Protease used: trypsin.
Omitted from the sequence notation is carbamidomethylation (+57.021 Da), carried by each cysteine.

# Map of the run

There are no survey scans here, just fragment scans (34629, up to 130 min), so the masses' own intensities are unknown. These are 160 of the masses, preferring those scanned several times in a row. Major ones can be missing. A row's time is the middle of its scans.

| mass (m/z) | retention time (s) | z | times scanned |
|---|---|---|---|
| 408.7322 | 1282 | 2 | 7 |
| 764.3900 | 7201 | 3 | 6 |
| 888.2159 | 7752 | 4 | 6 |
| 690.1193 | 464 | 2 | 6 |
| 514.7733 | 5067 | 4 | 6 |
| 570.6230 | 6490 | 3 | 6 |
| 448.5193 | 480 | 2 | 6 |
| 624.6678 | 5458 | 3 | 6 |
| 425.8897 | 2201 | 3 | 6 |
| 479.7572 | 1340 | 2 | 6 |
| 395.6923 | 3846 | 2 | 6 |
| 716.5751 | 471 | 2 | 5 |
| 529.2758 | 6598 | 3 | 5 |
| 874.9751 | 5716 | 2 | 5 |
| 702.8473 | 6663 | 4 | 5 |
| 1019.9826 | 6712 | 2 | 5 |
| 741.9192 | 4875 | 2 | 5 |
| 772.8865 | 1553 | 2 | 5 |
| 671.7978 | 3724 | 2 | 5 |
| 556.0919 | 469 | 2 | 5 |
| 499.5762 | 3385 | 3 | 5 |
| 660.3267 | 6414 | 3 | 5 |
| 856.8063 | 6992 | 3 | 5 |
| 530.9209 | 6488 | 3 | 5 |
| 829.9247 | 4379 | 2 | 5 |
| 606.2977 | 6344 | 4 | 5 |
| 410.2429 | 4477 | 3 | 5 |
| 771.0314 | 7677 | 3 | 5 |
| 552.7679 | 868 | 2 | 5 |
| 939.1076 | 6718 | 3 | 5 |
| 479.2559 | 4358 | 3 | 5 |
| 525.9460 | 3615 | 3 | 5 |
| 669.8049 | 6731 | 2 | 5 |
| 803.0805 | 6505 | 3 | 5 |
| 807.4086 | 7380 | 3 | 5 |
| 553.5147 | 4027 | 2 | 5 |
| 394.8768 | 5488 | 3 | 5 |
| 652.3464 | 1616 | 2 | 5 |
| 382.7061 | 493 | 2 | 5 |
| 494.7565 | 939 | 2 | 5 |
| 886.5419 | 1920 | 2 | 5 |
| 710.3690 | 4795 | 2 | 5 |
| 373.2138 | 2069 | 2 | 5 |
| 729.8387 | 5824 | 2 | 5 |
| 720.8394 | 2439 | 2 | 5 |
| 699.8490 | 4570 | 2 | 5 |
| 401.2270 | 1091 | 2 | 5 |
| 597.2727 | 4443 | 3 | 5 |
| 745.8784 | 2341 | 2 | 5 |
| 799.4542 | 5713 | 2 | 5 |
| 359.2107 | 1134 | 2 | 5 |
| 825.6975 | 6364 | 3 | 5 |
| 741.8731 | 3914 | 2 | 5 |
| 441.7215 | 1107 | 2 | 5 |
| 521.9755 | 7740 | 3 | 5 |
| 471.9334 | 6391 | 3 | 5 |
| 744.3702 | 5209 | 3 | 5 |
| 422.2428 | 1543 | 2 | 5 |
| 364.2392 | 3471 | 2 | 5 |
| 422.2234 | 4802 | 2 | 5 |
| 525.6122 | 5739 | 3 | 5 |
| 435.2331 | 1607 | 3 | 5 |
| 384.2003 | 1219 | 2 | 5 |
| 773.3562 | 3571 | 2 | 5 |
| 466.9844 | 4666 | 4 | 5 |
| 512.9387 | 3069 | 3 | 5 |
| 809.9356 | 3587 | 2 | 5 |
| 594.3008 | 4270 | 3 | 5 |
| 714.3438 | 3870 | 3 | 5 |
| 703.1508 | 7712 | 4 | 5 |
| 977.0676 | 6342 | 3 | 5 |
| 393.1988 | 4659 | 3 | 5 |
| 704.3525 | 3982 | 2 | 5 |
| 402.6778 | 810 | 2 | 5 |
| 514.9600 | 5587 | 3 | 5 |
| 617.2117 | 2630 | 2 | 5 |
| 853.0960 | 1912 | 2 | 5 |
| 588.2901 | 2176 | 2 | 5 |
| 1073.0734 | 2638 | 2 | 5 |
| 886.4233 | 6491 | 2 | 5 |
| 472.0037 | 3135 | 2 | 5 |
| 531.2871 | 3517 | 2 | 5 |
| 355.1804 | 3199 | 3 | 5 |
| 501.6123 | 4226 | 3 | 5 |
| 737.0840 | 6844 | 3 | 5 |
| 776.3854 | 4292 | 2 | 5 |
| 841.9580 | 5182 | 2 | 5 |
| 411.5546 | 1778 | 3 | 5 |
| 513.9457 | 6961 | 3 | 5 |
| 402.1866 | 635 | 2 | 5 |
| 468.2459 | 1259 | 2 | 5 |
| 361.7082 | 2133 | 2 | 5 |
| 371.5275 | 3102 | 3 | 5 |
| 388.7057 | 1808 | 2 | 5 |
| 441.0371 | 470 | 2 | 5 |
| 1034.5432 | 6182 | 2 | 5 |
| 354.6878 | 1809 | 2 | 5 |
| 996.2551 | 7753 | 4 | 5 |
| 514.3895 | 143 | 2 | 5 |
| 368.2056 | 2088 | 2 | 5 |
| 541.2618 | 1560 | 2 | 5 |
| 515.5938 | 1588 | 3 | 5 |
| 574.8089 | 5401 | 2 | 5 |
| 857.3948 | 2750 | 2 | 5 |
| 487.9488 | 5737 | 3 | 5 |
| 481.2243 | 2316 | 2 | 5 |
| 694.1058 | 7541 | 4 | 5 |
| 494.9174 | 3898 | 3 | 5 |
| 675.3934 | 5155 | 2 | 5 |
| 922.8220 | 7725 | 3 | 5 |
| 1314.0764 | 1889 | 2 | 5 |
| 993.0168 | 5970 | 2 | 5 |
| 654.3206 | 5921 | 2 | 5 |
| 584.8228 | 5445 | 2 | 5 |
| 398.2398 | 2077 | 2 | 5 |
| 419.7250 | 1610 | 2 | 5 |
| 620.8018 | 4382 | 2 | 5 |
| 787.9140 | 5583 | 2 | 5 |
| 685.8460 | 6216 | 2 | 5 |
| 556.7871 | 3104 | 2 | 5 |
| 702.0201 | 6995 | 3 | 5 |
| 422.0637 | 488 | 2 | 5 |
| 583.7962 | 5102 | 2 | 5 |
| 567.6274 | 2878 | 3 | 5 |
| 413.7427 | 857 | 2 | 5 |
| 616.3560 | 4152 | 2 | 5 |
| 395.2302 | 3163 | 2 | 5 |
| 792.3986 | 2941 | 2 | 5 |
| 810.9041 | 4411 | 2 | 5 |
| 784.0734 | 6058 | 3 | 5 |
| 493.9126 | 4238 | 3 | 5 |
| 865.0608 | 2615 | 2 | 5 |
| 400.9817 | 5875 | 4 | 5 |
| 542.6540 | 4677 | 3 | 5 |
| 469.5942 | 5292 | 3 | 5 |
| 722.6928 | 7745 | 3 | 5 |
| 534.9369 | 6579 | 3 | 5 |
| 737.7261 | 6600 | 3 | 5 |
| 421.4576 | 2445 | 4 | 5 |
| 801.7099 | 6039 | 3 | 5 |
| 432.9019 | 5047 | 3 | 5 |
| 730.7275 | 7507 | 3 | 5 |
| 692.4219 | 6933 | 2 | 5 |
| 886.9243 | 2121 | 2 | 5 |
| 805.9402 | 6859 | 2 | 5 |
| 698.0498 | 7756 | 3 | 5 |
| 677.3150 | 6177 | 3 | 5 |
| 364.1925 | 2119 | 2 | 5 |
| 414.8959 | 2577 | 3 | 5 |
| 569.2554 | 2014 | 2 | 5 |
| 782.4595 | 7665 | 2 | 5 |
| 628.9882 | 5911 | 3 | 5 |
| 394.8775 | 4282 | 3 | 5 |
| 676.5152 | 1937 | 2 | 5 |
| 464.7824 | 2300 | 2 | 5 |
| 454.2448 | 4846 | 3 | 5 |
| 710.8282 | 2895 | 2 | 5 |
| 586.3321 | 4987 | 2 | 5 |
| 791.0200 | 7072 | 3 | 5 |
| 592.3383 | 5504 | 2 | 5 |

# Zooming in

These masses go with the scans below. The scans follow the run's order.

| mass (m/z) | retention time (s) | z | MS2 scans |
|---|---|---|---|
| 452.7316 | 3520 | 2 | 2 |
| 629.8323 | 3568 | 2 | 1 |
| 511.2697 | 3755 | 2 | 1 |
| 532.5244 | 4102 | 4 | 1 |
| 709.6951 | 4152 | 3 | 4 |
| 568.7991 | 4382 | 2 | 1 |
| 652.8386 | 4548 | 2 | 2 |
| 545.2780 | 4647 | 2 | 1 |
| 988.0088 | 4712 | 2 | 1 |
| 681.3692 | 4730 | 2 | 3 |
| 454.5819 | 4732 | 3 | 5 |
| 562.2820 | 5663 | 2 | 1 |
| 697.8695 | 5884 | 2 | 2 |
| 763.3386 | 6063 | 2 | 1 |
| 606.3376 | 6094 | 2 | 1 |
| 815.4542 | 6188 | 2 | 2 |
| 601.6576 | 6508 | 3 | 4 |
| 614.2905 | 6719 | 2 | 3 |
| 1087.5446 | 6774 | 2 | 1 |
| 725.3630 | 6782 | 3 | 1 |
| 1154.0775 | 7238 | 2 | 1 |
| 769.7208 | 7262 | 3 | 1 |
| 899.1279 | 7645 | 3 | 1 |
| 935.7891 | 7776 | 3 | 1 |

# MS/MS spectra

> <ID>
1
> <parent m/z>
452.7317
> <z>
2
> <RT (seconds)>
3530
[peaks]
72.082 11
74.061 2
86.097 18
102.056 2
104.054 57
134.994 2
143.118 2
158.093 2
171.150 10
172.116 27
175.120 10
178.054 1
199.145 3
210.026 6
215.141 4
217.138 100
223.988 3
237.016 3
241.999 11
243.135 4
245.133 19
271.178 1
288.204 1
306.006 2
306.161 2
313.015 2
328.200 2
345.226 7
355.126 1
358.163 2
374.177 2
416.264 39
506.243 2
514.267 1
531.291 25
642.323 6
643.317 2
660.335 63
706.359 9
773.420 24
Fragment matches:
175.120	y1 +R
288.204	y2 +L
345.226	y3 +G
416.264	y4 +A
531.291	y5 +D
660.335	y6 +E
773.420	y7 +L
245.133	b2 +ML
374.177	b3 +E
158.093	y1-NH3
271.178	y2-NH3
328.200	y3-NH3
514.267	y5-NH3
642.323	y6-H2O
217.138	a2
215.141	LE-CO internal
243.135	LE internal
358.163	LED internal
86.097	Imm-L/I
102.056	Imm-E
104.054	Imm-M
Possible identities:
1. MLEDAGLR, firm

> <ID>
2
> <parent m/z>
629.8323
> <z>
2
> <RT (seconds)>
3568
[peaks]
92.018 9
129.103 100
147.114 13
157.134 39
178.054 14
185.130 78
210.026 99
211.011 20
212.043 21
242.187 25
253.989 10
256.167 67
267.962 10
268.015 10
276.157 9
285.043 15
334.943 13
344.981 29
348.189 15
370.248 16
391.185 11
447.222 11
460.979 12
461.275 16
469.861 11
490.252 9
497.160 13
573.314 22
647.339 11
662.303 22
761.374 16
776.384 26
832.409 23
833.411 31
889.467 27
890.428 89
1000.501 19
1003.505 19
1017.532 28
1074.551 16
Fragment matches:
147.114	y1 +K
447.222	y4 +NDA
776.384	y7 +SEI
833.411	y8 +G
890.428	y9 +G
1003.505	y10 +L
1074.551	y11 +A
185.130	b2 +LA
256.167	b3 +A
129.103	y1-H2O
157.134	a2
Possible identities:
1. LAALGGSEINDAK, good

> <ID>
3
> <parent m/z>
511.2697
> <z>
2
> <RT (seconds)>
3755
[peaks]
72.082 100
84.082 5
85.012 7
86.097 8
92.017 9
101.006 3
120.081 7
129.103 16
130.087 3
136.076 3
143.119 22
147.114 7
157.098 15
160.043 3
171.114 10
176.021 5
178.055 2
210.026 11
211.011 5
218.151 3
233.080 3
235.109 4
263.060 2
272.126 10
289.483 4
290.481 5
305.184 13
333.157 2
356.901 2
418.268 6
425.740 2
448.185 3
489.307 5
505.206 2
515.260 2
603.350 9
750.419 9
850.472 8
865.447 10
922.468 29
Fragment matches:
147.114	y1 +K
218.151	y2 +A
305.184	y3 +S
418.268	y4 +L
489.307	y5 +A
603.350	y6 +N
750.419	y7 +F
865.447	y8 +D
922.468	y9 +G
157.098	b2 +VG
272.126	b3 +D
130.087	y1-NH3
129.103	a2
333.157	FNA internal
448.185	DFNA internal
72.082	Imm-V
84.082	Imm-K-NH3
86.097	Imm-L/I
120.081	Imm-F
Possible identities:
1. VGDFNALSAK, firm

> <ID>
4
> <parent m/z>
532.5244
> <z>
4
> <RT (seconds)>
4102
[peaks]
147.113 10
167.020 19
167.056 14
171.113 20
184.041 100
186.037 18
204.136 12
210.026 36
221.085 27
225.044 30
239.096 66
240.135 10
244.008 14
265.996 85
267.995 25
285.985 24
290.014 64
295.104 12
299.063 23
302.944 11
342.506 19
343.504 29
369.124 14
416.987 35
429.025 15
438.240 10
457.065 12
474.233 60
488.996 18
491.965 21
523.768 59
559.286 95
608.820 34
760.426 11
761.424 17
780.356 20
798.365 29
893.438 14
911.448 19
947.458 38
Fragment matches:
147.113	y1 +K
204.136	y2 +G
947.458	y10
474.233	y10++
523.768	y11++ +V
559.286	y12++ +A
608.820	y13++ +V
798.365	b7
911.448	b8 +I
240.135	b2-H2O
780.356	b7-H2O
893.438	b8-H2O
Possible identities:
1. EKPQEGEIVAVGSGARDEAGK, good

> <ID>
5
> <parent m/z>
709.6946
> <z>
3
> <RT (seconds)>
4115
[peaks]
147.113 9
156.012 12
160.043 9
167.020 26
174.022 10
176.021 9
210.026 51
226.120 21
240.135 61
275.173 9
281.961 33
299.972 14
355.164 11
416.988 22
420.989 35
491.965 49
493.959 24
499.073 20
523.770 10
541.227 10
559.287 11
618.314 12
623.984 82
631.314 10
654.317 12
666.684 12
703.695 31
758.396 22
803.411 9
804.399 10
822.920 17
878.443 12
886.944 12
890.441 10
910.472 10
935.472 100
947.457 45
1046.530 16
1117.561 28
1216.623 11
The same neutral mass as scan 4, at another charge and at about the same time. The peaks in common include that scan's y1, y10, y11++ and y12++.
Fragment matches:
147.113	y1 +K
275.173	y3 +AG
803.411	y8
890.441	y9 +S
947.457	y10 +G
1046.530	y11 +V
523.770	y11++
1117.561	y12 +A
559.287	y12++
1216.623	y13 +V
758.396	y16++ +GEI
822.920	y17++ +E
886.944	y18++ +Q
935.472	y19++ +P
623.984	y19+++
666.684	y20+++ +K
878.443	y18-NH3++
240.135	b2-H2O
703.695	parent-H2O+++
226.120	PQ internal
355.164	PQE internal
541.227	PQEGE internal
654.317	PQEGEI internal
Possible identities:
1. EKPQEGEIVAVGSGARDEAGK, firm

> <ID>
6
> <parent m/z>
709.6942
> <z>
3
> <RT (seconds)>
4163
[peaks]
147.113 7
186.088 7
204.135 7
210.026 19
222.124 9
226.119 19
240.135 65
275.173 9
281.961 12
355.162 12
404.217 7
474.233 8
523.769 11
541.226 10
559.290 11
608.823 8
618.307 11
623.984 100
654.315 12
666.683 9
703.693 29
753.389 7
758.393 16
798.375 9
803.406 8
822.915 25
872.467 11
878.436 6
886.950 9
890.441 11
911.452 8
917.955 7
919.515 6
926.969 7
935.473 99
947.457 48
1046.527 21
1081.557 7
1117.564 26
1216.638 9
The same precursor as scan 5. Shared peaks include scan 5's y12++, y13, y16++, y17++, y18++, y19++, y19+++ and y20+++.
Fragment matches:
147.113	y1 +K
204.135	y2 +G
275.173	y3 +A
404.217	y4 +E
803.406	y8
890.441	y9 +S
947.457	y10 +G
474.233	y10++
1046.527	y11 +V
523.769	y11++
1117.564	y12 +A
559.290	y12++
1216.638	y13 +V
608.823	y13++
758.393	y16++ +GEI
822.915	y17++ +E
886.950	y18++ +Q
935.473	y19++ +P
623.984	y19+++
666.683	y20+++ +K
798.375	b7
911.452	b8 +I
1081.557	b10 +VA
926.969	b18++
878.436	y18-NH3++
240.135	b2-H2O
917.955	b18-H2O++
703.693	parent-H2O+++
226.119	PQ internal
355.162	PQE internal
541.226	PQEGE internal
654.315	PQEGEI internal
Possible identities:
1. EKPQEGEIVAVGSGARDEAGK, firm

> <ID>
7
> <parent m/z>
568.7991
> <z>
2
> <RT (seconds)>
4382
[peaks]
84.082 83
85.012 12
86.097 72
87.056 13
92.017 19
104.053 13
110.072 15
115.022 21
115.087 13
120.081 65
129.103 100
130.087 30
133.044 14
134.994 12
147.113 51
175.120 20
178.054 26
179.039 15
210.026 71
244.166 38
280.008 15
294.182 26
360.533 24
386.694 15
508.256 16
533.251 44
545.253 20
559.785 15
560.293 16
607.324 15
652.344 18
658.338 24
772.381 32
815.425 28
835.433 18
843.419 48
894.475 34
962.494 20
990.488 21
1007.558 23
Fragment matches:
147.113	y1 +K
294.182	y2 +F
545.253	b5
658.338	b6 +I
772.381	b7 +N
386.694	b7++
843.419	b8 +A
990.488	b9 +F
129.103	y1-H2O
130.087	y1-NH3
815.425	a8
962.494	a9
560.293	parent-NH3++
84.082	Imm-K-NH3
86.097	Imm-L/I
87.056	Imm-N
104.053	Imm-M
120.081	Imm-F
Possible identities:
1. RMEGAINAFK, firm

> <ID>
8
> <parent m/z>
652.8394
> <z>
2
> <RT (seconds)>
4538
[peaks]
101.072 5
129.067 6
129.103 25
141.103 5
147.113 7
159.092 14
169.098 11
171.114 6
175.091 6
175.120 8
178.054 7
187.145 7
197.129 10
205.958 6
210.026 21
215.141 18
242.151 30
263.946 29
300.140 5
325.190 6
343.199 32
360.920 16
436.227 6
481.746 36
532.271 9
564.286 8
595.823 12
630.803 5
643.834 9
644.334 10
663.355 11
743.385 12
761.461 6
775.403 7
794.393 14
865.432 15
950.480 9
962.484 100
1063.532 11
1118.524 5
Fragment matches:
147.113	y1 +K
436.227	y4 +SMA
564.286	y5 +Q
663.355	y6 +V
794.393	y7 +M
865.432	y8 +A
962.484	y9 +P
481.746	y9++
1063.532	y10 +T
532.271	y10++
129.067	b2 +GA
242.151	b3 +L
343.199	b4 +T
129.103	y1-H2O
325.190	b4-H2O
101.072	a2
643.834	parent-H2O++
644.334	parent-NH3++
141.103	PA-CO internal
169.098	PA internal
187.145	LT-CO internal
197.129	LT-H2O internal
215.141	LT internal
300.140	PAM internal
Possible identities:
1. GALTPAMVQSMAK, firm

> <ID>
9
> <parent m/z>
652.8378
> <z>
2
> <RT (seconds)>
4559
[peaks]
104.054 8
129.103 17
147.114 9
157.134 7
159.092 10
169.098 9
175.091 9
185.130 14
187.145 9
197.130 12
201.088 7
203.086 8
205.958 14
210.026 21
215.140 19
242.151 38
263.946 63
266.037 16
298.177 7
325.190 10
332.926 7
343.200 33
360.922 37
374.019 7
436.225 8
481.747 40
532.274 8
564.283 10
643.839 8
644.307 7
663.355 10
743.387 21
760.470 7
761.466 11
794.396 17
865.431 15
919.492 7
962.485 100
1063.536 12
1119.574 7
Same precursor as scan 8 and at about the same time. The peaks in common include that scan's y5, y6, y7, y8, y9, y9++, y10 and y10++.
Fragment matches:
147.114	y1 +K
436.225	y4 +SMA
564.283	y5 +Q
663.355	y6 +V
794.396	y7 +M
865.431	y8 +A
962.485	y9 +P
481.747	y9++
1063.536	y10 +T
532.274	y10++
242.151	b3 +GAL
343.200	b4 +T
129.103	y1-H2O
325.190	b4-H2O
643.839	parent-H2O++
157.134	AL-CO internal
169.098	PA internal
175.091	AM-CO internal
185.130	AL internal
187.145	LT-CO internal
197.130	LT-H2O internal
203.086	AM internal
215.140	LT internal
104.054	Imm-M
Possible identities:
1. GALTPAMVQSMAK, firm

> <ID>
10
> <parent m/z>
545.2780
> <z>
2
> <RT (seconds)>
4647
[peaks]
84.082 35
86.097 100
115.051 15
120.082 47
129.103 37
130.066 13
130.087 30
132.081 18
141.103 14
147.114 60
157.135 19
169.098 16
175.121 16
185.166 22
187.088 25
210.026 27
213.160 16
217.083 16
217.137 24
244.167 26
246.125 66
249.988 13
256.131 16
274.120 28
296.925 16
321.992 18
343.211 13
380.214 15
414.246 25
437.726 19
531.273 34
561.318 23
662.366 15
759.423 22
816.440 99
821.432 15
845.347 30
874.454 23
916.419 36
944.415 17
Fragment matches:
175.121	y1 +R
343.211	y3 +AP
414.246	y4 +A
561.318	y5 +F
662.366	y6 +T
759.423	y7 +P
380.214	y7++
816.440	y8 +G
274.120	b2 +SW
246.125	a2
256.131	GPT internal
120.082	Imm-F
Possible identities:
1. SWGPTFAAPR, firm

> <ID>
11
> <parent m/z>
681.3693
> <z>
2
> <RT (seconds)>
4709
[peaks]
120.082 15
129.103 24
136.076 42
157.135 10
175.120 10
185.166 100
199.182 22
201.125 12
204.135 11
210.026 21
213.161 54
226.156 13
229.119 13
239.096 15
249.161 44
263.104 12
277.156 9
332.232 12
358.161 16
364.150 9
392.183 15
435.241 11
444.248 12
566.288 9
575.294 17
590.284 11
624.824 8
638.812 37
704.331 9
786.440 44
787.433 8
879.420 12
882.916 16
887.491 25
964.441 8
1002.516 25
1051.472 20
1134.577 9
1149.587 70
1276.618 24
Fragment matches:
204.135	y2 +GK
332.232	y3 +K
786.440	y7
887.491	y8 +T
444.248	y8++
1002.516	y9 +D
1149.587	y10 +F
575.294	y10++
213.161	b2 +IV
129.103	y1-H2O
435.241	y8-H2O++
566.288	y10-H2O++
185.166	a2
263.104	FD internal
358.161	DEL internal
364.150	FDT internal
120.082	Imm-F
Possible identities:
1. IVFDTPDELKGK, firm

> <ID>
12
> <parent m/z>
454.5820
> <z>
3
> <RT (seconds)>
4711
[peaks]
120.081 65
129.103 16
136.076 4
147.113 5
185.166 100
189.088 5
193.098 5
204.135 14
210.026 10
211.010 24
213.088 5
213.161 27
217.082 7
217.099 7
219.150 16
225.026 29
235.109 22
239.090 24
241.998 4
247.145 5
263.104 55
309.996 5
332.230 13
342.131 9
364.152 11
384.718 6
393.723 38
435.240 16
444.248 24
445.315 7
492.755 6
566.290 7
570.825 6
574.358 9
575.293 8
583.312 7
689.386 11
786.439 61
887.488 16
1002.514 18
Same neutral mass as scan 11, in a different charge state and at about the same time. The peaks in common include scan 11's b2, y2, y3, y7, y8, y8++, y9 and y10++.
Fragment matches:
147.113	y1 +K
204.135	y2 +G
332.230	y3 +K
445.315	y4 +L
574.358	y5 +E
689.386	y6 +D
786.439	y7 +P
393.723	y7++
887.488	y8 +T
444.248	y8++
1002.514	y9 +D
575.293	y10++ +F
213.161	b2 +IV
129.103	y1-H2O
384.718	y7-H2O++
435.240	y8-H2O++
492.755	y9-H2O++
566.290	y10-H2O++
185.166	a2
189.088	DT-CO internal
213.088	PD internal
217.082	DT internal
219.150	VF-CO internal
235.109	FD-CO internal
247.145	VF internal
263.104	FD internal
342.131	PDE internal
364.152	FDT internal
583.312	PDELK internal
120.081	Imm-F
Possible identities:
1. IVFDTPDELKGK, firm

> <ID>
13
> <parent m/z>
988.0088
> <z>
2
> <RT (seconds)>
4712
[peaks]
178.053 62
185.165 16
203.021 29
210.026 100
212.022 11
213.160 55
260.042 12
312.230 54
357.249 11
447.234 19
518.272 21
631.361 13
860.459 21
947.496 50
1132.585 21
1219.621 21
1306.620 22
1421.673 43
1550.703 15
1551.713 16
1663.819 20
Fragment matches:
447.234	y4
518.272	y5 +A
631.361	y6 +L
860.459	y9 +GTA
947.496	y10 +S
1132.585	y12 +GQ
1219.621	y13 +S
1306.620	y14 +S
1421.673	y15 +D
1550.703	y16 +E
1663.819	y17 +L
213.160	b2 +IV
312.230	b3 +V
185.165	a2
1551.713	y16 13C
Possible identities:
1. IVVLEDSSGQSGTALAGTNR, firm

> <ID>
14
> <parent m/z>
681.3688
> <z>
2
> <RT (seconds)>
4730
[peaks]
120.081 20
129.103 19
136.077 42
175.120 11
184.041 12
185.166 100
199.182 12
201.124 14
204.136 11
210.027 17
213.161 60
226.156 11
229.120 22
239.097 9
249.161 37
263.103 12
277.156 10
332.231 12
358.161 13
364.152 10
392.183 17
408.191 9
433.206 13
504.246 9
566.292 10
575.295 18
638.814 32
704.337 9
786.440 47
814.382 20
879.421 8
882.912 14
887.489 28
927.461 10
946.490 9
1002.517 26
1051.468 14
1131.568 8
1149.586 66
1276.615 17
The same precursor as scan 11 and at about the same time. Recurring here: that scan's b2, y2, y3, y7, y8, y9, y10 and y10++.
Fragment matches:
204.136	y2 +GK
332.231	y3 +K
786.440	y7
887.489	y8 +T
1002.517	y9 +D
1149.586	y10 +F
575.295	y10++
213.161	b2 +IV
129.103	y1-H2O
1131.568	y10-H2O
566.292	y10-H2O++
185.166	a2
263.103	FD internal
358.161	DEL internal
364.152	FDT internal
120.081	Imm-F
Possible identities:
1. IVFDTPDELKGK, firm

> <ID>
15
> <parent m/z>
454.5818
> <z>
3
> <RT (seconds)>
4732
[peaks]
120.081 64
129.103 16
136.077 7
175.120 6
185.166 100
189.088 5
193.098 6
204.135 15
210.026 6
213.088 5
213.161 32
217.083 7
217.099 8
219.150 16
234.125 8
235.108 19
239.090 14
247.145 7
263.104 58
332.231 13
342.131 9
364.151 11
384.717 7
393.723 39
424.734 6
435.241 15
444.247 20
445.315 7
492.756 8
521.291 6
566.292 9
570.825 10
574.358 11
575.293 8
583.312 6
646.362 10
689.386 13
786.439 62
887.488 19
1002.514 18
Same neutral mass as scan 11, at another charge and at about the same time. Recurring here: that scan's b2, y2, y3, y7, y8, y8++, y9 and y10++.
Fragment matches:
204.135	y2 +GK
332.231	y3 +K
445.315	y4 +L
574.358	y5 +E
689.386	y6 +D
786.439	y7 +P
393.723	y7++
887.488	y8 +T
444.247	y8++
1002.514	y9 +D
575.293	y10++ +F
213.161	b2 +IV
129.103	y1-H2O
384.717	y7-H2O++
435.241	y8-H2O++
492.756	y9-H2O++
566.292	y10-H2O++
185.166	a2
189.088	DT-CO internal
213.088	PD internal
217.083	DT internal
219.150	VF-CO internal
235.108	FD-CO internal
247.145	VF internal
263.104	FD internal
342.131	PDE internal
364.151	FDT internal
583.312	PDELK internal
120.081	Imm-F
Possible identities:
1. IVFDTPDELKGK, firm

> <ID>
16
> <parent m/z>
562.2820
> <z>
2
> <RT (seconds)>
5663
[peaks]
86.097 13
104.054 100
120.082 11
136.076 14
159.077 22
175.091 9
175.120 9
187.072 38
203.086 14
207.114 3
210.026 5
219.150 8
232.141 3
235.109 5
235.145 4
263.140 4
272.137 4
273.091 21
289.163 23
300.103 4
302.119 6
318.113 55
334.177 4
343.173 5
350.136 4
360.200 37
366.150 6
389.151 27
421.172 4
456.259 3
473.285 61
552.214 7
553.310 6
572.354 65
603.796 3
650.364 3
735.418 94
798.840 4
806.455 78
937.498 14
Fragment matches:
175.120	y1 +R
232.141	y2 +G
289.163	y3 +G
360.200	y4 +A
473.285	y5 +L
572.354	y6 +V
735.418	y7 +Y
806.455	y8 +A
937.498	y9 +M
187.072	b2 +DA
318.113	b3 +M
389.151	b4 +A
552.214	b5 +Y
272.137	y3-NH3
343.173	y4-NH3
456.259	y5-NH3
300.103	b3-H2O
159.077	a2
175.091	AM-CO internal
203.086	AM internal
207.114	AY-CO internal
235.109	AY internal
235.145	YV-CO internal
263.140	YV internal
334.177	AYV internal
366.150	MAY internal
86.097	Imm-L/I
104.054	Imm-M
136.076	Imm-Y
Possible identities:
1. DAMAYVLAGGR, firm

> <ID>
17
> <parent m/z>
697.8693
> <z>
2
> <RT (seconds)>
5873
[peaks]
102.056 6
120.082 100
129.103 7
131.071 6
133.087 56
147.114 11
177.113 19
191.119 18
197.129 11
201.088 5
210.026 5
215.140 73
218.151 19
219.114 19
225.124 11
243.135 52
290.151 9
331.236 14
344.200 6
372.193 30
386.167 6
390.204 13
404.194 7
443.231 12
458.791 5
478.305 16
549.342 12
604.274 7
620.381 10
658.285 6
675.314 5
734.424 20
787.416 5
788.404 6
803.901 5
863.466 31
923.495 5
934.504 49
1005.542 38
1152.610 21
Fragment matches:
147.114	y1 +K
218.151	y2 +A
331.236	y3 +I
478.305	y4 +F
549.342	y5 +A
620.381	y6 +A
734.424	y7 +N
863.466	y8 +E
934.504	y9 +A
1005.542	y10 +A
1152.610	y11 +F
243.135	b2 +EL
390.204	b3 +F
129.103	y1-H2O
225.124	b2-H2O
372.193	b3-H2O
443.231	b4-H2O
102.056	a1
215.140	a2
191.119	FA-CO internal
201.088	AE internal
219.114	FA internal
290.151	FAA internal
386.167	AAEN internal
404.194	NAAF internal
120.082	Imm-F
Possible identities:
1. ELFAAENAAFIAK, firm

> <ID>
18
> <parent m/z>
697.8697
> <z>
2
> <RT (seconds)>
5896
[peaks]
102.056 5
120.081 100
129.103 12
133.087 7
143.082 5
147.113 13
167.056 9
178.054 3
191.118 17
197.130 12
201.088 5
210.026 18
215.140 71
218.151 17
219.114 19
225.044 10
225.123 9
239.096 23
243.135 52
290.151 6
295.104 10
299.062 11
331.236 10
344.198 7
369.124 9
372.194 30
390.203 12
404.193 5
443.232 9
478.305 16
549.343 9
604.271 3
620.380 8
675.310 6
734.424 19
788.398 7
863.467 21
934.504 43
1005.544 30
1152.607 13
The same precursor as scan 17 and at about the same time. The peaks in common include that scan's y4, y5, y6, y7, y8, y9, y10 and y11.
Fragment matches:
147.113	y1 +K
218.151	y2 +A
331.236	y3 +I
478.305	y4 +F
549.343	y5 +A
620.380	y6 +A
734.424	y7 +N
863.467	y8 +E
934.504	y9 +A
1005.544	y10 +A
1152.607	y11 +F
243.135	b2 +EL
390.203	b3 +F
129.103	y1-H2O
225.123	b2-H2O
372.194	b3-H2O
443.232	b4-H2O
102.056	a1
215.140	a2
143.082	AA internal
191.118	FA-CO internal
201.088	AE internal
219.114	FA internal
290.151	FAA internal
404.193	NAAF internal
120.081	Imm-F
Possible identities:
1. ELFAAENAAFIAK, firm

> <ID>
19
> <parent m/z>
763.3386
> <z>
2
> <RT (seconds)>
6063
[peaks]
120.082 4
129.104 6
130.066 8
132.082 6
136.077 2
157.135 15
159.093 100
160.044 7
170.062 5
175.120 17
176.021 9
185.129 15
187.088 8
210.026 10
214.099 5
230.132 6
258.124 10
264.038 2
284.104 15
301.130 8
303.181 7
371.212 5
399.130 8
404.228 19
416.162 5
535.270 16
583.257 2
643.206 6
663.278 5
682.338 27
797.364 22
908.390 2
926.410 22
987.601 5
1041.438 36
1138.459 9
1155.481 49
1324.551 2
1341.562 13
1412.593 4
Fragment matches:
175.120	y1 +R
303.181	y2 +Q
404.228	y3 +T
535.270	y4 +M
682.338	y5 +F
797.364	y6 +D
926.410	y7 +E
1041.438	y8 +D
1155.481	y9 +N
1341.562	y10 +W
1412.593	y11 +A
185.129	b2 +LA
371.212	b3 +W
908.390	y7-H2O
1138.459	y9-NH3
583.257	b5-NH3
157.135	a2
230.132	AW-CO internal
258.124	AW internal
301.130	WN internal
416.162	WND internal
120.082	Imm-F
159.093	Imm-W
Possible identities:
1. LAWNDEDFMTQR, firm

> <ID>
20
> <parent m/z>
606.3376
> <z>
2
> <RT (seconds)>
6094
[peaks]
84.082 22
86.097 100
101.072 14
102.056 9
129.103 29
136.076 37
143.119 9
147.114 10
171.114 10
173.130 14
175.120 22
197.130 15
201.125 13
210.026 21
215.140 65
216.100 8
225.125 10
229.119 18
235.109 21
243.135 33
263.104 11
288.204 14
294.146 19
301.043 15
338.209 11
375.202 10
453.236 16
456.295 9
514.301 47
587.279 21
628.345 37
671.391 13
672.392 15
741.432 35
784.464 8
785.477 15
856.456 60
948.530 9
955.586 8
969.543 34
Fragment matches:
175.120	y1 +R
288.204	y2 +L
514.301	y4 +PE
628.345	y5 +N
741.432	y6 +L
856.456	y7 +D
969.543	y8 +L
243.135	b2 +EL
225.125	b2-H2O
338.209	b3-H2O
453.236	b4-H2O
102.056	a1
215.140	a2
201.125	LD-CO internal
229.119	LD internal
86.097	Imm-L/I
Possible identities:
1. ELLDLNPELR, firm

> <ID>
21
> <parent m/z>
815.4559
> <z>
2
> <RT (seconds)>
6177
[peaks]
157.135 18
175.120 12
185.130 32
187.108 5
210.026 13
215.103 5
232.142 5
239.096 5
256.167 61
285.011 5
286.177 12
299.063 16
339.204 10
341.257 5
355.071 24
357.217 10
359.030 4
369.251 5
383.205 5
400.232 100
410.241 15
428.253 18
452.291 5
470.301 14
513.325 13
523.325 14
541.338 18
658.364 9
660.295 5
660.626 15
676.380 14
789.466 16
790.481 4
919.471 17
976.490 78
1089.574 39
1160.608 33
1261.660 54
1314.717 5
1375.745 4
Fragment matches:
175.120	y1 +R
232.142	y2 +G
400.232	y4 +PA
676.380	y6 +YI
919.471	y8 +NE
976.490	y9 +G
1089.574	y10 +L
1160.608	y11 +A
1261.660	y12 +T
185.130	b2 +AL
256.167	b3 +A
369.251	b4 +I
470.301	b5 +T
541.338	b6 +A
383.205	y4-NH3
452.291	b5-H2O
523.325	b6-H2O
157.135	a2
341.257	a4
286.177	AIT internal
339.204	IPAG internal
357.217	AITA internal
Possible identities:
1. ALAITALGNEYIPAGR, firm

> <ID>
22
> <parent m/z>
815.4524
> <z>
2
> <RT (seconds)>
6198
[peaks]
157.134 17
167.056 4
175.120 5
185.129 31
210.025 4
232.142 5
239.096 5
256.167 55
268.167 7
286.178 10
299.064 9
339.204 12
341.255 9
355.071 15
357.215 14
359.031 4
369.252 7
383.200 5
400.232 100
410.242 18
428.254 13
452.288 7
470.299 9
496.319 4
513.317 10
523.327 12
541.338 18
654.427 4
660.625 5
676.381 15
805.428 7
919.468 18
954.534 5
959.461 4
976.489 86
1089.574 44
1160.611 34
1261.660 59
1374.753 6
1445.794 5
The same precursor as scan 21 and at about the same time. Shared peaks include that scan's y2, y4, y6, y8, y9, y10, y11 and y12.
Fragment matches:
175.120	y1 +R
232.142	y2 +G
400.232	y4 +PA
513.317	y5 +I
676.381	y6 +Y
805.428	y7 +E
919.468	y8 +N
976.489	y9 +G
1089.574	y10 +L
1160.611	y11 +A
1261.660	y12 +T
1374.753	y13 +I
1445.794	y14 +A
185.129	b2 +AL
256.167	b3 +A
369.252	b4 +I
470.299	b5 +T
541.338	b6 +A
654.427	b7 +L
954.534	b10 +GNE
959.461	y9-NH3
452.288	b5-H2O
523.327	b6-H2O
157.134	a2
341.255	a4
268.167	AIT-H2O internal
286.178	AIT internal
339.204	IPAG internal
357.215	AITA internal
Possible identities:
1. ALAITALGNEYIPAGR, firm

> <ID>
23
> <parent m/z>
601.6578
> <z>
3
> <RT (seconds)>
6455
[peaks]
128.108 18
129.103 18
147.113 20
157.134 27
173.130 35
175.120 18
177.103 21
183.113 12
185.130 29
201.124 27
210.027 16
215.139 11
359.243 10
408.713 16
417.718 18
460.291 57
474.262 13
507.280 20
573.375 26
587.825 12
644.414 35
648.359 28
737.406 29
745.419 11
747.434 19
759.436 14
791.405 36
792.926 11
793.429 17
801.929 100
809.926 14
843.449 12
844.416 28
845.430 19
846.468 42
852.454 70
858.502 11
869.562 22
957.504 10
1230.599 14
Fragment matches:
175.120	y1 +R
359.243	y3 +AL
460.291	y4 +T
573.375	y5 +I
644.414	y6 +A
759.436	y7 +D
846.468	y8 +S
737.406	y14++
801.929	y15++ +E
852.454	y16++ +T
201.124	b2 +VT
844.416	b8
957.504	b9 +I
1230.599	b12 +SDA
507.280	y10-NH3++
792.926	y15-H2O++
843.449	y16-H2O++
183.113	b2-H2O
173.130	a2
157.134	AI-CO internal
185.130	AI internal
215.139	IT internal
793.429	y15-H2O++ 13C
Possible identities:
1. VTEADRTAISDAITALR, firm

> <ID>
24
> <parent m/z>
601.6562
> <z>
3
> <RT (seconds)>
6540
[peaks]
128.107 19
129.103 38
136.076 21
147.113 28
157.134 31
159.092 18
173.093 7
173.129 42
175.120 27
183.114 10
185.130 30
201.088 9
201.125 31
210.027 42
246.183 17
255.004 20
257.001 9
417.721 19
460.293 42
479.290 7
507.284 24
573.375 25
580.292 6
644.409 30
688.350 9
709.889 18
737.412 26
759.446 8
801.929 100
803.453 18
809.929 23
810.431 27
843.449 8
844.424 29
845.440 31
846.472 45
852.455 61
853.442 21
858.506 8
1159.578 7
The same precursor as scan 23. The peaks in common include that scan's y4, y5, y6, y7, y8, y14++, y15++ and y16++.
Fragment matches:
175.120	y1 +R
460.293	y4 +TAL
573.375	y5 +I
644.409	y6 +A
759.446	y7 +D
846.472	y8 +S
737.412	y14++
801.929	y15++ +E
852.455	y16++ +T
201.125	b2 +VT
844.424	b8
1159.578	b11 +ISD
580.292	b11++
507.284	y10-NH3++
843.449	y16-H2O++
183.114	b2-H2O
173.129	a2
157.134	AI-CO internal
173.093	TA internal
185.130	AI internal
201.088	EA internal
Possible identities:
1. VTEADRTAISDAITALR, firm

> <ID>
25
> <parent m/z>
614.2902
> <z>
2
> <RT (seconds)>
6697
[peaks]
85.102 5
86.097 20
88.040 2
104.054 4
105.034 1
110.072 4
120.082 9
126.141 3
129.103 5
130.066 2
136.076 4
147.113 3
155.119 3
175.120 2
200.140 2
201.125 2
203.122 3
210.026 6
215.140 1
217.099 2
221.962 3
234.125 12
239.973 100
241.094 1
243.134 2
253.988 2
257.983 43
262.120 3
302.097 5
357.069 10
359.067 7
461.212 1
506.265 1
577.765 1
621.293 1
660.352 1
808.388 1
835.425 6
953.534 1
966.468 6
Fragment matches:
147.113	y1 +K
506.265	y4 +MLD
621.293	y5 +D
835.425	y7 +TL
966.468	y8 +M
262.120	b2 +NF
129.103	y1-H2O
234.125	a2
461.212	MTLD internal
86.097	Imm-L/I
88.040	Imm-D
104.054	Imm-M
120.082	Imm-F
Possible identities:
1. NFMTLDMLDK, firm

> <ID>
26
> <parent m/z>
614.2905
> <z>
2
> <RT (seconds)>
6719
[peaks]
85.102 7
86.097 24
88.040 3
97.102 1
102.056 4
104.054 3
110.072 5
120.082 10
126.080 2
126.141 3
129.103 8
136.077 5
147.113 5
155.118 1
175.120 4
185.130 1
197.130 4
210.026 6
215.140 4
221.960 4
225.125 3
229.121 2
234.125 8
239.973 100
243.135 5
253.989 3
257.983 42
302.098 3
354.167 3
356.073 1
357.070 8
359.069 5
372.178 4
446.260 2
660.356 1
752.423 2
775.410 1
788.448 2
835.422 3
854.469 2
Fragment matches:
147.113	y1 +K
835.422	y7
129.103	y1-H2O
234.125	a2
86.097	Imm-L/I
88.040	Imm-D
104.054	Imm-M
120.082	Imm-F
Possible identities:
1. NFMTLDMLDK, tentative

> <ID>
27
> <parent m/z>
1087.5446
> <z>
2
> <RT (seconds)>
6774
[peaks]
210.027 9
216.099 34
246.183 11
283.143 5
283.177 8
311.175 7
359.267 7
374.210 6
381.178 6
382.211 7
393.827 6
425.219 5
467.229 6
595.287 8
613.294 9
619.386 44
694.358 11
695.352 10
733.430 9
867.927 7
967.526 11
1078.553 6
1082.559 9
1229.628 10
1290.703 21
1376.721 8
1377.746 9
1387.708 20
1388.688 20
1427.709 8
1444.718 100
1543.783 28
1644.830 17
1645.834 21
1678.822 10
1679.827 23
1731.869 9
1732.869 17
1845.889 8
Fragment matches:
246.183	y2 +VK
359.267	y3 +I
619.386	y5 +PY
733.430	y6 +N
967.526	y8 +SF
1082.559	y9 +D
1229.628	y10 +F
1387.708	y12 +GT
694.358	y12++
1444.718	y13 +G
1543.783	y14 +V
1644.830	y15 +T
1731.869	y16 +S
216.099	b3 +GGT
311.175	b4-H2O
425.219	b5-H2O
613.294	b7-H2O
1078.553	parent-H2O++
374.210	PYI internal
1645.834	y15 13C
1732.869	y16 13C
Possible identities:
1. GGTLNSTVGGTFDSFNPYIVK, firm

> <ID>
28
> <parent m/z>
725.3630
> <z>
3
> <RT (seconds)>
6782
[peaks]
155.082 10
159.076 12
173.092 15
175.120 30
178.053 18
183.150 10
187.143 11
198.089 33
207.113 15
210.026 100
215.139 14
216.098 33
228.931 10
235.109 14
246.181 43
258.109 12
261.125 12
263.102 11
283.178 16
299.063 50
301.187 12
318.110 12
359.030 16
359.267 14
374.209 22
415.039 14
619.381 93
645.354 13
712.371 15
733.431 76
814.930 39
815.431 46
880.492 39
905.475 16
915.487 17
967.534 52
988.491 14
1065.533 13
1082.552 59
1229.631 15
The same neutral mass as scan 27, at another charge and at about the same time. Shared peaks include that scan's b3, y2, y3, y5, y6, y8, y9 and y10.
Fragment matches:
246.181	y2 +VK
359.267	y3 +I
619.381	y5 +PY
733.431	y6 +N
880.492	y7 +F
967.534	y8 +S
1082.552	y9 +D
1229.631	y10 +F
216.098	b3 +GGT
1065.533	y9-NH3
198.089	b3-H2O
159.076	GT internal
187.143	TL-CO internal
207.113	SF-CO internal
215.139	TL internal
235.109	SF internal
261.125	PY internal
263.102	FD internal
374.209	PYI internal
Possible identities:
1. GGTLNSTVGGTFDSFNPYIVK, good

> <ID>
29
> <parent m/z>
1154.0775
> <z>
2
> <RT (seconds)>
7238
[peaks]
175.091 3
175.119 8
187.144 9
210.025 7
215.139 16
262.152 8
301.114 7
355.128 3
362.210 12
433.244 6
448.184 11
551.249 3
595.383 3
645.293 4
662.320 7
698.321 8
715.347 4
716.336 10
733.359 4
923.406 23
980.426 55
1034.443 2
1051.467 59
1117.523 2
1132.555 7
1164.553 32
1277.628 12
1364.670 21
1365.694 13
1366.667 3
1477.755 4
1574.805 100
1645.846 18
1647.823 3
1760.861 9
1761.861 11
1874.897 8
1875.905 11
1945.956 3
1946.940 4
Fragment matches:
175.119	y1 +R
262.152	y2 +S
923.406	y7
980.426	y8 +G
1051.467	y9 +A
1164.553	y10 +I
1277.628	y11 +L
1364.670	y12 +S
1477.755	y13 +L
1574.805	y14 +P
1645.846	y15 +A
1760.861	y16 +D
1874.897	y17 +N
1945.956	y18 +A
215.139	b2 +TL
362.210	b3 +F
433.244	b4 +A
662.320	b6 +ND
733.359	b7 +A
1034.443	y9-NH3
645.293	b6-NH3
715.347	b7-H2O
716.336	b7-NH3
187.144	a2
301.114	AND internal
448.184	FAND internal
595.383	PLSLIA internal
1761.861	y16 13C
1875.905	y17 13C
Possible identities:
1. TLFANDAPLSLIAGPCQFESR, firm

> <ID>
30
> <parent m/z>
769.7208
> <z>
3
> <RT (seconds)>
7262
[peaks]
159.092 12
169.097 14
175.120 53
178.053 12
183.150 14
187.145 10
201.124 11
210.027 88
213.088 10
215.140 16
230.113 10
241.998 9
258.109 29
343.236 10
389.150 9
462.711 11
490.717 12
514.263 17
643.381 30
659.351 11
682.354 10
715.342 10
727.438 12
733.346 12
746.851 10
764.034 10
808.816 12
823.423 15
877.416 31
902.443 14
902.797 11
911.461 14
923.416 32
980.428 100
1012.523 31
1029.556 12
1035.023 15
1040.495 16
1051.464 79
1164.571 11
The same neutral mass as scan 29, at another charge and at about the same time. Recurring here: that scan's b2, b7, y1, y8 and y9.
Fragment matches:
175.120	y1 +R
980.428	y8
490.717	y8++
1051.464	y9 +A
823.423	y15++
215.140	b2 +TL
733.346	b7
715.342	b7-H2O
187.145	a2
169.097	AP internal
201.124	LS internal
Possible identities:
1. TLFANDAPLSLIAGPCQFESR, good

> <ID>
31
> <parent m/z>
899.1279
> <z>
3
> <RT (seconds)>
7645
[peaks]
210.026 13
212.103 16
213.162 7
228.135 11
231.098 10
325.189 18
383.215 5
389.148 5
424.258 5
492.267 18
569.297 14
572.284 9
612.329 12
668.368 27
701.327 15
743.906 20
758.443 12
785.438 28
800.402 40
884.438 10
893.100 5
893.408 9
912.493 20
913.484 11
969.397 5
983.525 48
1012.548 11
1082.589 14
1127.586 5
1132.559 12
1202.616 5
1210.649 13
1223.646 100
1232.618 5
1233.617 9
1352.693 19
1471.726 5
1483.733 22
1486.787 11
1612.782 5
Fragment matches:
572.284	y4
701.327	y5 +E
800.402	y6 +V
1012.548	y8 +LV
1223.646	y10 +PN
612.329	y10++
1352.693	y11 +E
1483.733	y12 +M
569.297	b6
668.368	b7 +V
912.493	b9 +PF
983.525	b10 +A
1082.589	b11 +V
1210.649	b12 +Q
212.103	PN internal
213.162	LV internal
228.135	VQ internal
325.189	PNL internal
389.148	QME internal
424.258	PNLV internal
Possible identities:
1. VPGLSDVPFAVQMEPNLVVEFYSR as its M+2 isotope, good

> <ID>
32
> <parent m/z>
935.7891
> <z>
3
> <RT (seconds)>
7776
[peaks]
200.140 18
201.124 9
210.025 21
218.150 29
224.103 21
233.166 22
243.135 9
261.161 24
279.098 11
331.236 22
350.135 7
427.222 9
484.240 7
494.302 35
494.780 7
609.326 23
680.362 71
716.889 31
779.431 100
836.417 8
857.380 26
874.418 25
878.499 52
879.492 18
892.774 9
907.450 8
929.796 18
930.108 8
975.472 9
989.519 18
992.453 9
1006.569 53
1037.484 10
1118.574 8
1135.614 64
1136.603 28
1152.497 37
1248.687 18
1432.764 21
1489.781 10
Fragment matches:
218.150	y2 +AK
331.236	y3 +L
494.302	y4 +Y
609.326	y5 +D
680.362	y6 +A
779.431	y7 +V
878.499	y8 +V
1006.569	y9 +Q
1135.614	y10 +E
1248.687	y11 +L
1432.764	y13 +PS
716.889	y13++
1489.781	y14 +G
261.161	b2 +LF
874.418	b9
1037.484	b10 +Y
1152.497	b11 +D
200.140	y2-H2O
201.124	y2-NH3
989.519	y9-NH3
494.780	y9-H2O++
1118.574	y10-NH3
857.380	b9-NH3
233.166	a2
243.135	LE internal
279.098	YD internal
350.135	AYD internal
427.222	PSLE internal
Possible identities:
1. LFADNGANAYDYGPSLEQVVADYLAK as its M+1 isotope, firm

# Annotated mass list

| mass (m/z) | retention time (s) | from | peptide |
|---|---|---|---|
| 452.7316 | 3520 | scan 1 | MLEDAGLR |
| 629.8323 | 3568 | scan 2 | LAALGGSEINDAK |
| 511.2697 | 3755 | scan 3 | VGDFNALSAK |
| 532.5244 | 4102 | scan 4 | EKPQEGEIVAVGSGARDEAGK |
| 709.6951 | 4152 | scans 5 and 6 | EKPQEGEIVAVGSGARDEAGK |
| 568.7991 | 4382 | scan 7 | RMEGAINAFK |
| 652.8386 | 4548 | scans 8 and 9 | GALTPAMVQSMAK |
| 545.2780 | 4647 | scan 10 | SWGPTFAAPR |
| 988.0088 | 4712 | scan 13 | IVVLEDSSGQSGTALAGTNR |
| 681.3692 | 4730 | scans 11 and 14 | IVFDTPDELKGK |
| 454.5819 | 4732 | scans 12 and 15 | IVFDTPDELKGK |
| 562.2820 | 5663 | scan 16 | DAMAYVLAGGR |
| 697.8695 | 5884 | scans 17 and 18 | ELFAAENAAFIAK |
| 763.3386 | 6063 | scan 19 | LAWNDEDFMTQR |
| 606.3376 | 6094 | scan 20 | ELLDLNPELR |
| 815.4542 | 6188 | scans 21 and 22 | ALAITALGNEYIPAGR |
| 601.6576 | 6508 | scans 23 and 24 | VTEADRTAISDAITALR |
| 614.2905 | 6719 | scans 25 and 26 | NFMTLDMLDK |
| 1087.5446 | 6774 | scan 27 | GGTLNSTVGGTFDSFNPYIVK |
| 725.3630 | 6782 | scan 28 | GGTLNSTVGGTFDSFNPYIVK |
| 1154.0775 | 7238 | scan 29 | TLFANDAPLSLIAGPCQFESR |
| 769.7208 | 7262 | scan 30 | TLFANDAPLSLIAGPCQFESR |
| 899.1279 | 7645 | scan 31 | VPGLSDVPFAVQMEPNLVVEFYSR as its M+2 isotope |
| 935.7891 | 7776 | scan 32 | LFADNGANAYDYGPSLEQVVADYLAK as its M+1 isotope |